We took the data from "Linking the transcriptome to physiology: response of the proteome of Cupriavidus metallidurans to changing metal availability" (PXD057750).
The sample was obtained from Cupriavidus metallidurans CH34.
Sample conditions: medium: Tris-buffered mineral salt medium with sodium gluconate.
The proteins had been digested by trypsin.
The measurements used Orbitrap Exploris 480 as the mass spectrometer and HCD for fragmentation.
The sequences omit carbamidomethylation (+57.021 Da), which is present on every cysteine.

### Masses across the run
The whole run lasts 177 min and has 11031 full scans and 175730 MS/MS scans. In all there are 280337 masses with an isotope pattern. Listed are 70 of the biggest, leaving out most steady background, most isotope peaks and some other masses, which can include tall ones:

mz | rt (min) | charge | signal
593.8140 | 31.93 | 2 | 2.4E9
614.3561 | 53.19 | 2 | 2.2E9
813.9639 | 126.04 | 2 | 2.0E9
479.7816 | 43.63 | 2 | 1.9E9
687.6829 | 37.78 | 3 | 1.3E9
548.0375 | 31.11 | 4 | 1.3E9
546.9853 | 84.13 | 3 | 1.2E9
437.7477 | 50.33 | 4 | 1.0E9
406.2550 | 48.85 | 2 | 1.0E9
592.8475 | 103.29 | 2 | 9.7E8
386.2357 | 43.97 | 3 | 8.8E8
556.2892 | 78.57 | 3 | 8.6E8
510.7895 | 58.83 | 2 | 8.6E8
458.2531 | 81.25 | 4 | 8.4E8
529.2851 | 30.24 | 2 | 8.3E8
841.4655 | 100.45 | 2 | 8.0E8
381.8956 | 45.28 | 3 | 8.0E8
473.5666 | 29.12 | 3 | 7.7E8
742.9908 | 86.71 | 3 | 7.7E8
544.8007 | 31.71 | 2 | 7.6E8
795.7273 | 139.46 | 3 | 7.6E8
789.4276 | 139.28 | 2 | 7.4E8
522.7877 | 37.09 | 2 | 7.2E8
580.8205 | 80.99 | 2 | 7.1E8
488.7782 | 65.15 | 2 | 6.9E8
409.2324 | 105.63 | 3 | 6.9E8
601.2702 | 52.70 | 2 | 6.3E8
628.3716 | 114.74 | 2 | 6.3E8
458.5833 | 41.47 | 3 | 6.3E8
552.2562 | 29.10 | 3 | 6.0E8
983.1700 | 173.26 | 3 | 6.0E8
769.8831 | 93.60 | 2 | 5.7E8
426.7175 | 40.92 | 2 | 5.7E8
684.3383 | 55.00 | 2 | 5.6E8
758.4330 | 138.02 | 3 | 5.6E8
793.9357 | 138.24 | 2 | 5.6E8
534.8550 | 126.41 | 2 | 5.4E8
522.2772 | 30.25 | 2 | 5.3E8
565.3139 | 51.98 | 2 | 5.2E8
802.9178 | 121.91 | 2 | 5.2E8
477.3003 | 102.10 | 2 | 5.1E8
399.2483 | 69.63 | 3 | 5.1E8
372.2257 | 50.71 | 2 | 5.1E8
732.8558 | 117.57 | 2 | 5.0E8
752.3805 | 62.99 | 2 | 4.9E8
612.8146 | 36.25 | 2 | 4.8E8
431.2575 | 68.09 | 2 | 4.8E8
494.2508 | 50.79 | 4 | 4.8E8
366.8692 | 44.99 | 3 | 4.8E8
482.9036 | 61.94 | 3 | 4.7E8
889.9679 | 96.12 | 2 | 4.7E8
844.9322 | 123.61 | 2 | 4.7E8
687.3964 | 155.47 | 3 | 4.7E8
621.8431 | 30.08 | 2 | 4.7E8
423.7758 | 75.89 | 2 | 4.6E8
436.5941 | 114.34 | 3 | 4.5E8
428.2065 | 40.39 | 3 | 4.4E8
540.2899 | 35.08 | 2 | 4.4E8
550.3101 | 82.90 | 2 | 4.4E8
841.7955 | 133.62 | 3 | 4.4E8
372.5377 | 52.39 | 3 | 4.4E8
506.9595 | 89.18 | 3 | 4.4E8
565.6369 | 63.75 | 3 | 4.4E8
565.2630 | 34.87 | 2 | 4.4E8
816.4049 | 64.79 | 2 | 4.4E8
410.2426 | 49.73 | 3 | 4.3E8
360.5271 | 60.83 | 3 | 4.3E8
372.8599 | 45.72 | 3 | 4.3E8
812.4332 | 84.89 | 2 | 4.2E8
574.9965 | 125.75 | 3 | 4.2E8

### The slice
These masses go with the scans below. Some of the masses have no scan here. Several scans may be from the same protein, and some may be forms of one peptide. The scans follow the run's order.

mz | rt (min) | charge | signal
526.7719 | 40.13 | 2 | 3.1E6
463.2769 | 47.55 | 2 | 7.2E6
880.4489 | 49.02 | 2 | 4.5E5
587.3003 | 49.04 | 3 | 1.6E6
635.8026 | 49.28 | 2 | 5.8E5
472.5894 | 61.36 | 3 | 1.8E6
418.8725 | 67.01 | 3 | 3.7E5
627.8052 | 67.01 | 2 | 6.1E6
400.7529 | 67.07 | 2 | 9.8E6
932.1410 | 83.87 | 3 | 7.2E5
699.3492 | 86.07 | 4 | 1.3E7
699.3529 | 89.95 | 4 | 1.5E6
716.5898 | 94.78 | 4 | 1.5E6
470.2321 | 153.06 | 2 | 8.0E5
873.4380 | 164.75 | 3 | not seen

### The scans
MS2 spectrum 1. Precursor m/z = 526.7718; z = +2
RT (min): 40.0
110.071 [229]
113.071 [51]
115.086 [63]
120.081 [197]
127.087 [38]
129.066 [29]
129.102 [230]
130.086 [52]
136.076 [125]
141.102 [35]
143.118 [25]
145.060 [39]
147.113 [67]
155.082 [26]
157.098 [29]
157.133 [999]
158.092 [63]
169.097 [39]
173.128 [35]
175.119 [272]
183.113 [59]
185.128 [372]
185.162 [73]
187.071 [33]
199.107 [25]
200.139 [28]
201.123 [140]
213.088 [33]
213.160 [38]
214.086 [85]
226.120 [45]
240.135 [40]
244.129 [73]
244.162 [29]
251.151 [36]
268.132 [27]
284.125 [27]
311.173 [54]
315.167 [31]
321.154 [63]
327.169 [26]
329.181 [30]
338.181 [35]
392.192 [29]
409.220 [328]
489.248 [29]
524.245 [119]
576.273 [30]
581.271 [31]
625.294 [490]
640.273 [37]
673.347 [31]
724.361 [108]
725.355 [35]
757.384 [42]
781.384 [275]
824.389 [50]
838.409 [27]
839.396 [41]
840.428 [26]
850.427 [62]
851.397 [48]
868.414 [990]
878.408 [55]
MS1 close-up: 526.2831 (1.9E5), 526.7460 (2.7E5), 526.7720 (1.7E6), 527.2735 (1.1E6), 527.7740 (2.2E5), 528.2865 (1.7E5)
Match: ALSGVTDAYR - firm
Peak annotations: [(129.102, "internal GV-CO"), (136.076, "immonium Y"), (145.060, "internal SG"), (157.098, "internal GV"), (157.133, "a2"), (158.092, "y1-NH3"), (173.128, "internal LS-CO"), (175.119, "y1"), (183.113, "internal LS-H2O"), (185.128, "b2"), (187.071, "internal DA"), (201.123, "internal LS"), (226.120, "internal SGV-H2O"), (244.129, "internal SGV"), (244.162, "a3"), (311.173, "b4-H2O"), (321.154, "y2-NH3"), (329.181, "b4"), (338.181, "y2"), (392.192, "y3-NH3"), (409.220, "y3"), (524.245, "y4"), (625.294, "y5"), (724.361, "y6"), (781.384, "y7"), (868.414, "y8")]

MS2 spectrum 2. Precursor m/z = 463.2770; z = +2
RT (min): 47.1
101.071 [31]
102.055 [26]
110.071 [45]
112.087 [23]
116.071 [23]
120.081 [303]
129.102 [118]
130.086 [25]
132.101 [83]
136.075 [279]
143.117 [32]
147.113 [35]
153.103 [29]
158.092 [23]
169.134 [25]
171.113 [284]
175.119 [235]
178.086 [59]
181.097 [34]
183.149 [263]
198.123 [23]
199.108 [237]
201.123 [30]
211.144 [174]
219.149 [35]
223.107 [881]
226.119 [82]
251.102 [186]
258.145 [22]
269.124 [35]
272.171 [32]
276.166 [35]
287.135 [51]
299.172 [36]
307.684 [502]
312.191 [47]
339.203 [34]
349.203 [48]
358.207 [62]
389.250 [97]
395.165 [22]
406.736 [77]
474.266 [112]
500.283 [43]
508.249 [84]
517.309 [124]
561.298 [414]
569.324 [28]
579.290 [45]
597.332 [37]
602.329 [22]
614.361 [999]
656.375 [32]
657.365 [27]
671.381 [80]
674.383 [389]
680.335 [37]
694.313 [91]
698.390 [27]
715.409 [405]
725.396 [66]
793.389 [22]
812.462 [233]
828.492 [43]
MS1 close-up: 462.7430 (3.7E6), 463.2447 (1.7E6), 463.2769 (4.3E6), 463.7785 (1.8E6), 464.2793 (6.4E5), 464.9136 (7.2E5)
Match: LPTPQITR - firm
Peak annotations: [(101.071, "immonium Q"), (112.087, "immonium R-NH3"), (158.092, "y1-NH3"), (171.113, "internal PT-CO"), (175.119, "y1"), (181.097, "internal PT-H2O"), (183.149, "a2"), (198.123, "internal PQ-CO"), (199.108, "internal PT"), (211.144, "b2"), (226.119, "internal PQ"), (276.166, "y2"), (299.172, "y5-NH3(2+)"), (307.684, "y5(2+)"), (312.191, "b3"), (339.203, "internal PQI"), (349.203, "y6-H2O(2+)"), (358.207, "y6(2+)"), (389.250, "y3"), (406.736, "y7(2+)"), (500.283, "y4-NH3"), (517.309, "y4"), (597.332, "y5-NH3"), (614.361, "y5"), (715.409, "y6"), (812.462, "y7")]

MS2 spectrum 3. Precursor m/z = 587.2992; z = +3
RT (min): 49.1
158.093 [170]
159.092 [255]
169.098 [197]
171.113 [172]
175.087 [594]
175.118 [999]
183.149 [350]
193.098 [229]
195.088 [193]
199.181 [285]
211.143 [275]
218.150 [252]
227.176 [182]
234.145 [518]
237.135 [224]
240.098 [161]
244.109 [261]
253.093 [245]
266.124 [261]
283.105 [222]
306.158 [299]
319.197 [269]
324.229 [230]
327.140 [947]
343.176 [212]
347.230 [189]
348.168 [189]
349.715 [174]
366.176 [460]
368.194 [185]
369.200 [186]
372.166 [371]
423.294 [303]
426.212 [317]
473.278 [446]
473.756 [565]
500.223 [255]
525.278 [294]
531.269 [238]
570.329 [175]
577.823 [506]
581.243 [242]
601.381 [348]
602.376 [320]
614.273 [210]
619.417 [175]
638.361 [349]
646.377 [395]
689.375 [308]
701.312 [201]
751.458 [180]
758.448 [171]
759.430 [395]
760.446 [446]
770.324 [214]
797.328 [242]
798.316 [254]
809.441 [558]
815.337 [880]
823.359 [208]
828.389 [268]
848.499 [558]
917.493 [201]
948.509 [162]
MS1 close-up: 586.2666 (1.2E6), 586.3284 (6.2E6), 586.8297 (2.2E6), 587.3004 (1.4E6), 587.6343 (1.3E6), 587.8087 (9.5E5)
Match: YAHQGGSNPPIIVVHGN - firm
Peak annotations: [(324.229, "internal PII"), (327.140, "y3"), (372.166, "b3"), (423.294, "internal PIIV"), (426.212, "y4"), (473.278, "y9(2+)"), (500.223, "b4"), (525.278, "y5"), (614.273, "b6"), (619.417, "internal PPIIVV"), (638.361, "y6"), (701.312, "b7"), (751.458, "y7"), (797.328, "b8-H2O"), (798.316, "b8-NH3"), (815.337, "b8"), (848.499, "y8")]

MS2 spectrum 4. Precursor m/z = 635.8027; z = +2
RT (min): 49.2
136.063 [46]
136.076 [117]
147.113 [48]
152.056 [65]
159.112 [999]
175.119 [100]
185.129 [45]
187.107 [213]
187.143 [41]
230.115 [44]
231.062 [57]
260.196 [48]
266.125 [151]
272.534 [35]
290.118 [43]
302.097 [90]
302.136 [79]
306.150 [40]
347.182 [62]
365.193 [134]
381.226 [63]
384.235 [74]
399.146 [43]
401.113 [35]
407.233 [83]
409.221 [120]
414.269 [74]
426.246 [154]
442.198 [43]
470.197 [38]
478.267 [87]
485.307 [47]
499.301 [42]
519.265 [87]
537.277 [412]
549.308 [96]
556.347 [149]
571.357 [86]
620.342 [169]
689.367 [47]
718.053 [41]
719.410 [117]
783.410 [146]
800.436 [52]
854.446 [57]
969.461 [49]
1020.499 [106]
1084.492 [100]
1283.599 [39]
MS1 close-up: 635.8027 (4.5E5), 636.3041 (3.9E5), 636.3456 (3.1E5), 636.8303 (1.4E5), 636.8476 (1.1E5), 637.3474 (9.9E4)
Match: SVDDAYAAAM(ox)IK - firm
Peak annotations: [(136.076, "immonium Y"), (147.113, "y1"), (159.112, "a2"), (187.107, "b2"), (231.062, "internal DD"), (260.196, "y2"), (290.118, "internal AAM(ox)"), (302.097, "internal DDA"), (302.136, "b3"), (399.146, "b4-H2O"), (407.233, "y3"), (414.269, "y4-CH4SO"), (470.197, "b5-H2O"), (478.267, "y4"), (485.307, "y5-CH4SO"), (549.308, "y5"), (556.347, "y6-CH4SO"), (620.342, "y6"), (719.410, "y7-CH4SO"), (783.410, "y7"), (854.446, "y8"), (969.461, "y9"), (1020.499, "y10-CH4SO"), (1084.492, "y10")]

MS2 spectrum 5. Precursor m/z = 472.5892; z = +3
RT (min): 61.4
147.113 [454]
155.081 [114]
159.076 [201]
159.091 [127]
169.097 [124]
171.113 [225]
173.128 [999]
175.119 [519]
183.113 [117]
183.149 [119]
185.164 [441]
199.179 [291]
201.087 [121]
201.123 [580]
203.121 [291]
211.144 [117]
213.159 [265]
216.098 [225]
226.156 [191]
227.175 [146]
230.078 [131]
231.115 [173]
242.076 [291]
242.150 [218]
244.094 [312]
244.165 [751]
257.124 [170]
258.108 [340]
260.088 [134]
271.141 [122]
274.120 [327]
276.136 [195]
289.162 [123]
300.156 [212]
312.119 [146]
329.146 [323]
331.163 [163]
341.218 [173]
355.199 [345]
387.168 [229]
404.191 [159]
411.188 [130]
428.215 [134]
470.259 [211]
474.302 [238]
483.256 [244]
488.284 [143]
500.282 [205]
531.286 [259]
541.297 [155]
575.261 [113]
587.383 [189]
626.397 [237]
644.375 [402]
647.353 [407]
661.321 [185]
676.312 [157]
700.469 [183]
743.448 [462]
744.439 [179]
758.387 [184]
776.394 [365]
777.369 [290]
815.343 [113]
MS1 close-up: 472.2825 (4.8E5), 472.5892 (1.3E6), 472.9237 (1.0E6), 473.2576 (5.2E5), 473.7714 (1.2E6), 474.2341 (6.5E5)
Match: VLQEAVEFQQPK - firm
Peak annotations: [(147.113, "y1"), (185.164, "a2"), (213.159, "b2"), (226.156, "y2-H2O"), (244.165, "y2"), (300.156, "internal EAV"), (329.146, "internal QEA"), (341.218, "b3"), (355.199, "y3-NH3"), (404.191, "internal FQQ"), (428.215, "internal QEAV"), (470.259, "b4"), (483.256, "y4-NH3"), (500.282, "y4"), (541.297, "b5"), (647.353, "y5"), (758.387, "y6-H2O"), (776.394, "y6")]

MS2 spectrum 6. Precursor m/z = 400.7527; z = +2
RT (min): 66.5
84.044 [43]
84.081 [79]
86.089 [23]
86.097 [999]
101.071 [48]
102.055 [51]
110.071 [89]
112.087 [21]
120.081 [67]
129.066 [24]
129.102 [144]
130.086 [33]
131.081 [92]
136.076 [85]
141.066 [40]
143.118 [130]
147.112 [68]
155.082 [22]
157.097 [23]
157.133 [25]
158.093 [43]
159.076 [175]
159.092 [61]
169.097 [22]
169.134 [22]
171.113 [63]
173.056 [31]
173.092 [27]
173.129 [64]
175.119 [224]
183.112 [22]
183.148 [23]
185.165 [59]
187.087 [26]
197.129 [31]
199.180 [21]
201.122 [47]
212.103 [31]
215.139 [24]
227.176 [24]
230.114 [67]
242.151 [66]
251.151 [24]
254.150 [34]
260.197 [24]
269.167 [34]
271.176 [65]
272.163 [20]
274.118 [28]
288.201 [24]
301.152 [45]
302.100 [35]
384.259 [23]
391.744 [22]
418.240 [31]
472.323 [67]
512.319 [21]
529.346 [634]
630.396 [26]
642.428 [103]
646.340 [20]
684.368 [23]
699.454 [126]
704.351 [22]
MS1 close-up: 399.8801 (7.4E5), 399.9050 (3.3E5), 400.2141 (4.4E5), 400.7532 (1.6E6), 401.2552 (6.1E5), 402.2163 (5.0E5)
Match: TGIGALLR - firm
Peak annotations: [(86.097, "immonium L/I"), (101.071, "internal GA-CO"), (112.087, "immonium R-NH3"), (129.066, "internal GA"), (131.081, "a2"), (141.066, "b2-H2O"), (143.118, "internal GI-CO"), (158.093, "y1-NH3"), (159.076, "b2"), (171.113, "internal GI"), (175.119, "y1"), (199.180, "internal LL-CO"), (227.176, "internal LL"), (242.151, "internal IGA"), (254.150, "b3-H2O"), (271.176, "y2-NH3"), (272.163, "b3"), (288.201, "y2"), (384.259, "y3-NH3"), (391.744, "prec-H2O(2+)"), (472.323, "y4"), (512.319, "y5-NH3"), (529.346, "y5"), (642.428, "y6"), (699.454, "y7")]

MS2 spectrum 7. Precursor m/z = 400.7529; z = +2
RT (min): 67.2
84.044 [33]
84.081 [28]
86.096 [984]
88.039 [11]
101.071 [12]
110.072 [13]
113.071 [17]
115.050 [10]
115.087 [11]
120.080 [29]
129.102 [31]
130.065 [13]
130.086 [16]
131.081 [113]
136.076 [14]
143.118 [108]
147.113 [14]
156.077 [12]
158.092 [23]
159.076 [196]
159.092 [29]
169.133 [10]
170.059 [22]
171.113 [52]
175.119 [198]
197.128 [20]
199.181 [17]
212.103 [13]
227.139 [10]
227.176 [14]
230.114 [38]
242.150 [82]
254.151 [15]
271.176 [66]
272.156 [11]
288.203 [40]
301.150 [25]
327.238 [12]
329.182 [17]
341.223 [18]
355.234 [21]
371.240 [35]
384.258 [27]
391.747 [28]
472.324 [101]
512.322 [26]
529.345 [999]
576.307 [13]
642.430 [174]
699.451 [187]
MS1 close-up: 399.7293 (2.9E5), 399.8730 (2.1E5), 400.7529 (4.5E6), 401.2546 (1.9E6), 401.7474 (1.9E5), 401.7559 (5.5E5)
The same precursor as scan 6. Shared peaks include that scan's b2, y1, y2, y4, y5, y6 and y7.
Match: TGIGALLR - firm
Peak annotations: [(86.096, "immonium L/I"), (131.081, "a2"), (143.118, "internal GI-CO"), (158.092, "y1-NH3"), (159.076, "b2"), (171.113, "internal GI"), (175.119, "y1"), (199.181, "internal LL-CO"), (227.176, "internal LL"), (242.150, "internal IGA"), (254.151, "b3-H2O"), (271.176, "y2-NH3"), (288.203, "y2"), (329.182, "b4"), (355.234, "internal IGAL"), (384.258, "y3-NH3"), (391.747, "prec-H2O(2+)"), (472.324, "y4"), (512.322, "y5-NH3"), (529.345, "y5"), (642.430, "y6"), (699.451, "y7")]

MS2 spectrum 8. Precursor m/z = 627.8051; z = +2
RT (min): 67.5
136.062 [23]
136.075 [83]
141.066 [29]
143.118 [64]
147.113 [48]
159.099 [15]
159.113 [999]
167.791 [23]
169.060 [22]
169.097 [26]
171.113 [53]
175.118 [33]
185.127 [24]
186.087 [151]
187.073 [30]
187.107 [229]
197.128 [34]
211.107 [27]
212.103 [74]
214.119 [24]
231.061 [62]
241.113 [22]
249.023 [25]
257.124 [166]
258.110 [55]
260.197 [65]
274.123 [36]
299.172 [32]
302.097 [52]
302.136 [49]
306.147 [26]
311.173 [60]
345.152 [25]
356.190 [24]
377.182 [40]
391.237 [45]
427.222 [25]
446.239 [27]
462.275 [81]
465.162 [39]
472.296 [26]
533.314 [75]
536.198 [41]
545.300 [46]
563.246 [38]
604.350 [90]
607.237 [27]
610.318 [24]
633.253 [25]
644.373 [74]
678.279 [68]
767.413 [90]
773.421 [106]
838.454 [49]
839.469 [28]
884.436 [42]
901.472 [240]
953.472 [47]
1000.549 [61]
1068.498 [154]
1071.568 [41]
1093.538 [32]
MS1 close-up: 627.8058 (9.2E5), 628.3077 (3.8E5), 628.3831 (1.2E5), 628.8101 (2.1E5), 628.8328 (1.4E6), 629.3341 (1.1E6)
Relative to scan 4, the neutral mass is about 16.00 Da lighter. Shared peaks include scan 4's b2, b3, y1 and y2. Moved by the same mass: that scan's y3 to 391.237, y4 to 462.275, y5 to 533.314, y6 to 604.350, y7 to 767.413.
Match: SVDDAYAAAMIK - firm
Peak annotations: [(136.075, "immonium Y"), (147.113, "y1"), (159.113, "a2"), (169.097, "b2-H2O"), (187.073, "internal DA"), (187.107, "b2"), (214.119, "internal AAA"), (231.061, "internal DD"), (260.197, "y2"), (274.123, "internal AAM"), (302.097, "internal DDA"), (302.136, "b3"), (306.147, "internal AYA"), (377.182, "internal AYAA"), (391.237, "y3"), (462.275, "y4"), (465.162, "internal DDAY"), (533.314, "y5"), (604.350, "y6"), (633.253, "b6-H2O"), (767.413, "y7"), (838.454, "y8"), (953.472, "y9"), (1068.498, "y10")]

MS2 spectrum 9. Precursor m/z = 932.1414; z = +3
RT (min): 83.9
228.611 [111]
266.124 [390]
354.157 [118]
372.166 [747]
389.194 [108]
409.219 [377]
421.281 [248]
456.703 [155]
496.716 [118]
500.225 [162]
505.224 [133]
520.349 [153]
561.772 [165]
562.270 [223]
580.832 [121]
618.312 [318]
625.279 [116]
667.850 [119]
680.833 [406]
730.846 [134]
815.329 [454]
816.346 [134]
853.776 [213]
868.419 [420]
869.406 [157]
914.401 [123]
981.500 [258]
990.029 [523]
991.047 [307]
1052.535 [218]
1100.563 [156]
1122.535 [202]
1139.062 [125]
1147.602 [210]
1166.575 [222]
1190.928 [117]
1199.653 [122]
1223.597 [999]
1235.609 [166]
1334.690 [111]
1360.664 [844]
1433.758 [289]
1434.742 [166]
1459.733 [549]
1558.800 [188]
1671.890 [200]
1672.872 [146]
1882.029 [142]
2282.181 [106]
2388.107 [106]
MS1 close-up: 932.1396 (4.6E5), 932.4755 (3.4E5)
Match: YAHQGGSNPPIIVVHGNALSGVTDAYR via the M+1 peak - firm
Peak annotations: [(266.124, "internal HQ"), (354.157, "b3-H2O"), (372.166, "b3"), (409.219, "y3"), (421.281, "internal PPII"), (456.703, "b9(2+)"), (496.716, "b10-NH3(2+)"), (500.225, "b4"), (505.224, "b10(2+)"), (520.349, "internal PPIIV"), (561.772, "b11(2+)"), (562.270, "b11(2+) iso1"), (618.312, "b12(2+)"), (667.850, "b13(2+)"), (680.833, "y13(2+)"), (815.329, "b8"), (853.776, "y25(3+)"), (868.419, "y8"), (981.500, "y9"), (990.029, "y19(2+)"), (1052.535, "y10"), (1122.535, "b11"), (1147.602, "y23(2+)"), (1166.575, "y11"), (1223.597, "y12"), (1235.609, "b12"), (1334.690, "b13"), (1360.664, "y13"), (1433.758, "b14"), (1459.733, "y14"), (1558.800, "y15"), (1671.890, "y16"), (1882.029, "y18")]

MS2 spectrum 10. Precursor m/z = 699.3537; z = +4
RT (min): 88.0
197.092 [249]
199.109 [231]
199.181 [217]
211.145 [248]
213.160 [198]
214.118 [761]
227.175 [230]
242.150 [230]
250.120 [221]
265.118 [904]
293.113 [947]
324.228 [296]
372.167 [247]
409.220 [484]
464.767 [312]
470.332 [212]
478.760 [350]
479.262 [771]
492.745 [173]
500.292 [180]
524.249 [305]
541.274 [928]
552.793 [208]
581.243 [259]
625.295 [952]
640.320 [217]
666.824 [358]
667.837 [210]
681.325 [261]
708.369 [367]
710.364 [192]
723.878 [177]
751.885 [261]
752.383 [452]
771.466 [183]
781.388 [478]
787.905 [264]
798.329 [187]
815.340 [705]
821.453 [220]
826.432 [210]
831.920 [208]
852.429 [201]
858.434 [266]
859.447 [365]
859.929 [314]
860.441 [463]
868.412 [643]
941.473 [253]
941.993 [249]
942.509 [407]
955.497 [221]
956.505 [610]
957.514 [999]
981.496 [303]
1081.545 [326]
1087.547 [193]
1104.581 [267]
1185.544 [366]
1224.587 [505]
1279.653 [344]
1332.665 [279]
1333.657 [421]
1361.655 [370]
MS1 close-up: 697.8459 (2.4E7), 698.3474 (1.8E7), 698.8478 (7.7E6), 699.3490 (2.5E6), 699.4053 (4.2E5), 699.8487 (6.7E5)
Against scan 3, the neutral mass is about 1034.51 Da heavier. Recurring here: scan 3's b3 and b8. Moved by the same mass: scan 3's y3 to 1361.655 (y13 here).
Match: YAHQGGSNPPIIVVHGN(deam)ALSGVTDAYR - good
Peak annotations: [(324.228, "internal PII"), (372.167, "b3"), (409.220, "y3"), (524.249, "y4"), (625.295, "y5"), (667.837, "b13(2+)"), (681.325, "y13(2+)"), (708.369, "b14-H2O(2+)"), (781.388, "y7"), (798.329, "b8-NH3"), (815.340, "b8"), (868.412, "y8"), (941.993, "y18(2+)"), (955.497, "b19-NH3(2+)"), (981.496, "y9"), (1224.587, "y12"), (1361.655, "y13")]

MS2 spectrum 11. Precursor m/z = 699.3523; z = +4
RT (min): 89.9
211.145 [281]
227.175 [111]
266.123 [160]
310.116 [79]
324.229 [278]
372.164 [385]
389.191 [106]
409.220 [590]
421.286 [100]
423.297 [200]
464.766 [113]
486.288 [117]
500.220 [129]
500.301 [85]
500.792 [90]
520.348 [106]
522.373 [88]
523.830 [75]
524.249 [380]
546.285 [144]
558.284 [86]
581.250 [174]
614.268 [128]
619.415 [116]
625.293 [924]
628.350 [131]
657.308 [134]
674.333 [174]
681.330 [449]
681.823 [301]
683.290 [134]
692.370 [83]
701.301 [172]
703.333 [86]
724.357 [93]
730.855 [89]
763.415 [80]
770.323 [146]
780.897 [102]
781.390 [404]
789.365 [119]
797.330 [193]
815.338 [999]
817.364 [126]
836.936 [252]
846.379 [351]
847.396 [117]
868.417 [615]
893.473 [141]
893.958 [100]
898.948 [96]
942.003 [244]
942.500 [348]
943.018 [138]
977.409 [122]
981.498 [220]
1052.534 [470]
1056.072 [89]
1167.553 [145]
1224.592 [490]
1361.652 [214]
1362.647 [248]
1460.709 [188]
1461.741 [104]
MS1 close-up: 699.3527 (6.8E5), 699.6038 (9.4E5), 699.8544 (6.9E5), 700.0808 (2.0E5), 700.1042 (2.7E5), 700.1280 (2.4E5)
The same precursor as scan 10, but 2 min later. Shared peaks include scan 10's y5, y7, y8, y9, y12, y13, y13(2+) and y18(2+).
Match: YAHQGGSNPPIIVVHGN(deam)ALSGVTDAYR - firm
Peak annotations: [(211.145, "internal PI"), (227.175, "internal II"), (266.123, "internal HQ"), (310.116, "internal HGN(deam)"), (324.229, "internal PII"), (372.164, "b3"), (409.220, "y3"), (423.297, "internal PIIV"), (500.220, "b4"), (520.348, "internal PPIIV"), (524.249, "y4"), (558.284, "y16(3+)"), (614.268, "b6"), (619.415, "internal PPIIVV"), (625.293, "y5"), (628.350, "y18(3+)"), (681.330, "y13(2+)"), (683.290, "b7-H2O"), (701.301, "b7"), (724.357, "y6"), (730.855, "y14(2+)"), (781.390, "y7"), (797.330, "b8-H2O"), (815.338, "b8"), (836.936, "y16(2+)"), (868.417, "y8"), (893.473, "y17(2+)"), (898.948, "b18-NH3(2+)"), (942.003, "y18(2+)"), (942.500, "y18(2+) iso1"), (981.498, "y9"), (1052.534, "y10"), (1167.553, "y11"), (1224.592, "y12"), (1361.652, "y13"), (1362.647, "y13 iso1"), (1460.709, "y14")]

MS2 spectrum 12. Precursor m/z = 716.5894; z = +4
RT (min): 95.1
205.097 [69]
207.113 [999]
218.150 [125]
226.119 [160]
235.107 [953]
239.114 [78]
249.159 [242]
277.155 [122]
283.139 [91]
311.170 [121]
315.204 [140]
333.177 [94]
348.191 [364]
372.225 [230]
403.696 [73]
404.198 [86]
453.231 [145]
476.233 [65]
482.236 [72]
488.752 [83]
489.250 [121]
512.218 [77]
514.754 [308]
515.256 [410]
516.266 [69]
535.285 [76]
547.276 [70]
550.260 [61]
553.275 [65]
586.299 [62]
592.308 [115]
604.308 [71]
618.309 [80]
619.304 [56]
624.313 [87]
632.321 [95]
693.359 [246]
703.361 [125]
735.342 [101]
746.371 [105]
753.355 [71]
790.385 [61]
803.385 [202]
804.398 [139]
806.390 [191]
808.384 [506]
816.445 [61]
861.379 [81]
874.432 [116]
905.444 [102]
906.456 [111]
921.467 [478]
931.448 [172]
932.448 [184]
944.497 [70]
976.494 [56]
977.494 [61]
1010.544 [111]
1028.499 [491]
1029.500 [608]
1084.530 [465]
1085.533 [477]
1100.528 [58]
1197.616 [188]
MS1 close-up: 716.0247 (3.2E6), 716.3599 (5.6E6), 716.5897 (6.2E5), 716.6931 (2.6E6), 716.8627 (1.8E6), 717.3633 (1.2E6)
Match: none found
Several fragments fit a peptide of similar m/z: FGVSAAAMAVAAAPGAGGAAAAEEK [z=3] - b2 205.097, y4 476.233, y5 547.276, b7 604.308, y6 618.309, y8 746.371, y9 803.385, b9 806.390, y10 874.432, y11 931.448, b11 976.494, y12 1028.499

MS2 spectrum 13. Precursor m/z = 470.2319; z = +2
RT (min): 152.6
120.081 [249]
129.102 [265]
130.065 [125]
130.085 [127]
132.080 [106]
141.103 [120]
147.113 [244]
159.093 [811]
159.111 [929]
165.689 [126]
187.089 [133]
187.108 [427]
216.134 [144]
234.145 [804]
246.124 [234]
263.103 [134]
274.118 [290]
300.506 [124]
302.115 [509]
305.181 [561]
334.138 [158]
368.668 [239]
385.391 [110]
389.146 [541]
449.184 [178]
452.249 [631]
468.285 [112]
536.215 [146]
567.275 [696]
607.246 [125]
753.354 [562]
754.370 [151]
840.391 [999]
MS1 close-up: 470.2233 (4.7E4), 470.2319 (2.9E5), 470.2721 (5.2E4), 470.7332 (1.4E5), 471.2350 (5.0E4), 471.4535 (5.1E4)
Match: unassigned

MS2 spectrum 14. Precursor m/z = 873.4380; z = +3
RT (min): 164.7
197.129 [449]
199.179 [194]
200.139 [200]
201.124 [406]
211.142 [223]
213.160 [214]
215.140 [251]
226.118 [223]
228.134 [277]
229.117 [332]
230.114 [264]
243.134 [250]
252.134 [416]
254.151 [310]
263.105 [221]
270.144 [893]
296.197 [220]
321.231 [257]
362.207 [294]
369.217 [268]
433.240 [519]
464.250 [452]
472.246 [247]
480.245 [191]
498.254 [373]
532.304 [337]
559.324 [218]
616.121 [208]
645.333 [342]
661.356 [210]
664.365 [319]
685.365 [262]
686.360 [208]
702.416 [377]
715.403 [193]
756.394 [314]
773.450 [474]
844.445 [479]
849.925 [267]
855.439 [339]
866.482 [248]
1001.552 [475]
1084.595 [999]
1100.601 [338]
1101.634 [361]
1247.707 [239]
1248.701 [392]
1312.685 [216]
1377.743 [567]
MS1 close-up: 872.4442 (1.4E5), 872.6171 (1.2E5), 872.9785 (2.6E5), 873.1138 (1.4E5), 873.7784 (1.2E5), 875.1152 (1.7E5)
Match: unknown

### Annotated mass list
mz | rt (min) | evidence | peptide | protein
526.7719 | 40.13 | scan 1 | ALSGVTDAYR | der
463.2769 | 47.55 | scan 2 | LPTPQITR | der
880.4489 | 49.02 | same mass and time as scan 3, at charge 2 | YAHQGGSNPPIIVVHGN | der
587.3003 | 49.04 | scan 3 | YAHQGGSNPPIIVVHGN | der
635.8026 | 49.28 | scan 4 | SVDDAYAAAM(ox)IK | der
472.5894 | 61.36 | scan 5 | VLQEAVEFQQPK | der
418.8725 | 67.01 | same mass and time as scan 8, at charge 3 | SVDDAYAAAMIK | der
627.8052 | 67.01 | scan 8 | SVDDAYAAAMIK | der
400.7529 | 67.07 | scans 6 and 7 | TGIGALLR | der
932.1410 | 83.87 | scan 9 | YAHQGGSNPPIIVVHGNALSGVTDAYR via the M+1 peak | der
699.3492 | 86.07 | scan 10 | YAHQGGSNPPIIVVHGN(deam)ALSGVTDAYR | der
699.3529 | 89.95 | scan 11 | YAHQGGSNPPIIVVHGN(deam)ALSGVTDAYR | der
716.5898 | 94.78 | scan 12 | unknown | -
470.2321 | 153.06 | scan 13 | unknown | -
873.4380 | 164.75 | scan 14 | unknown | -

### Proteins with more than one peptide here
- Scans 1, 2, 3, 4, 5, 6, 7, 8, 9, 10 and 11: 7 peptides of GTPase Der (der, Q1LLJ5). These scans cover residues 337-376 and 387-413 of its 447 residues.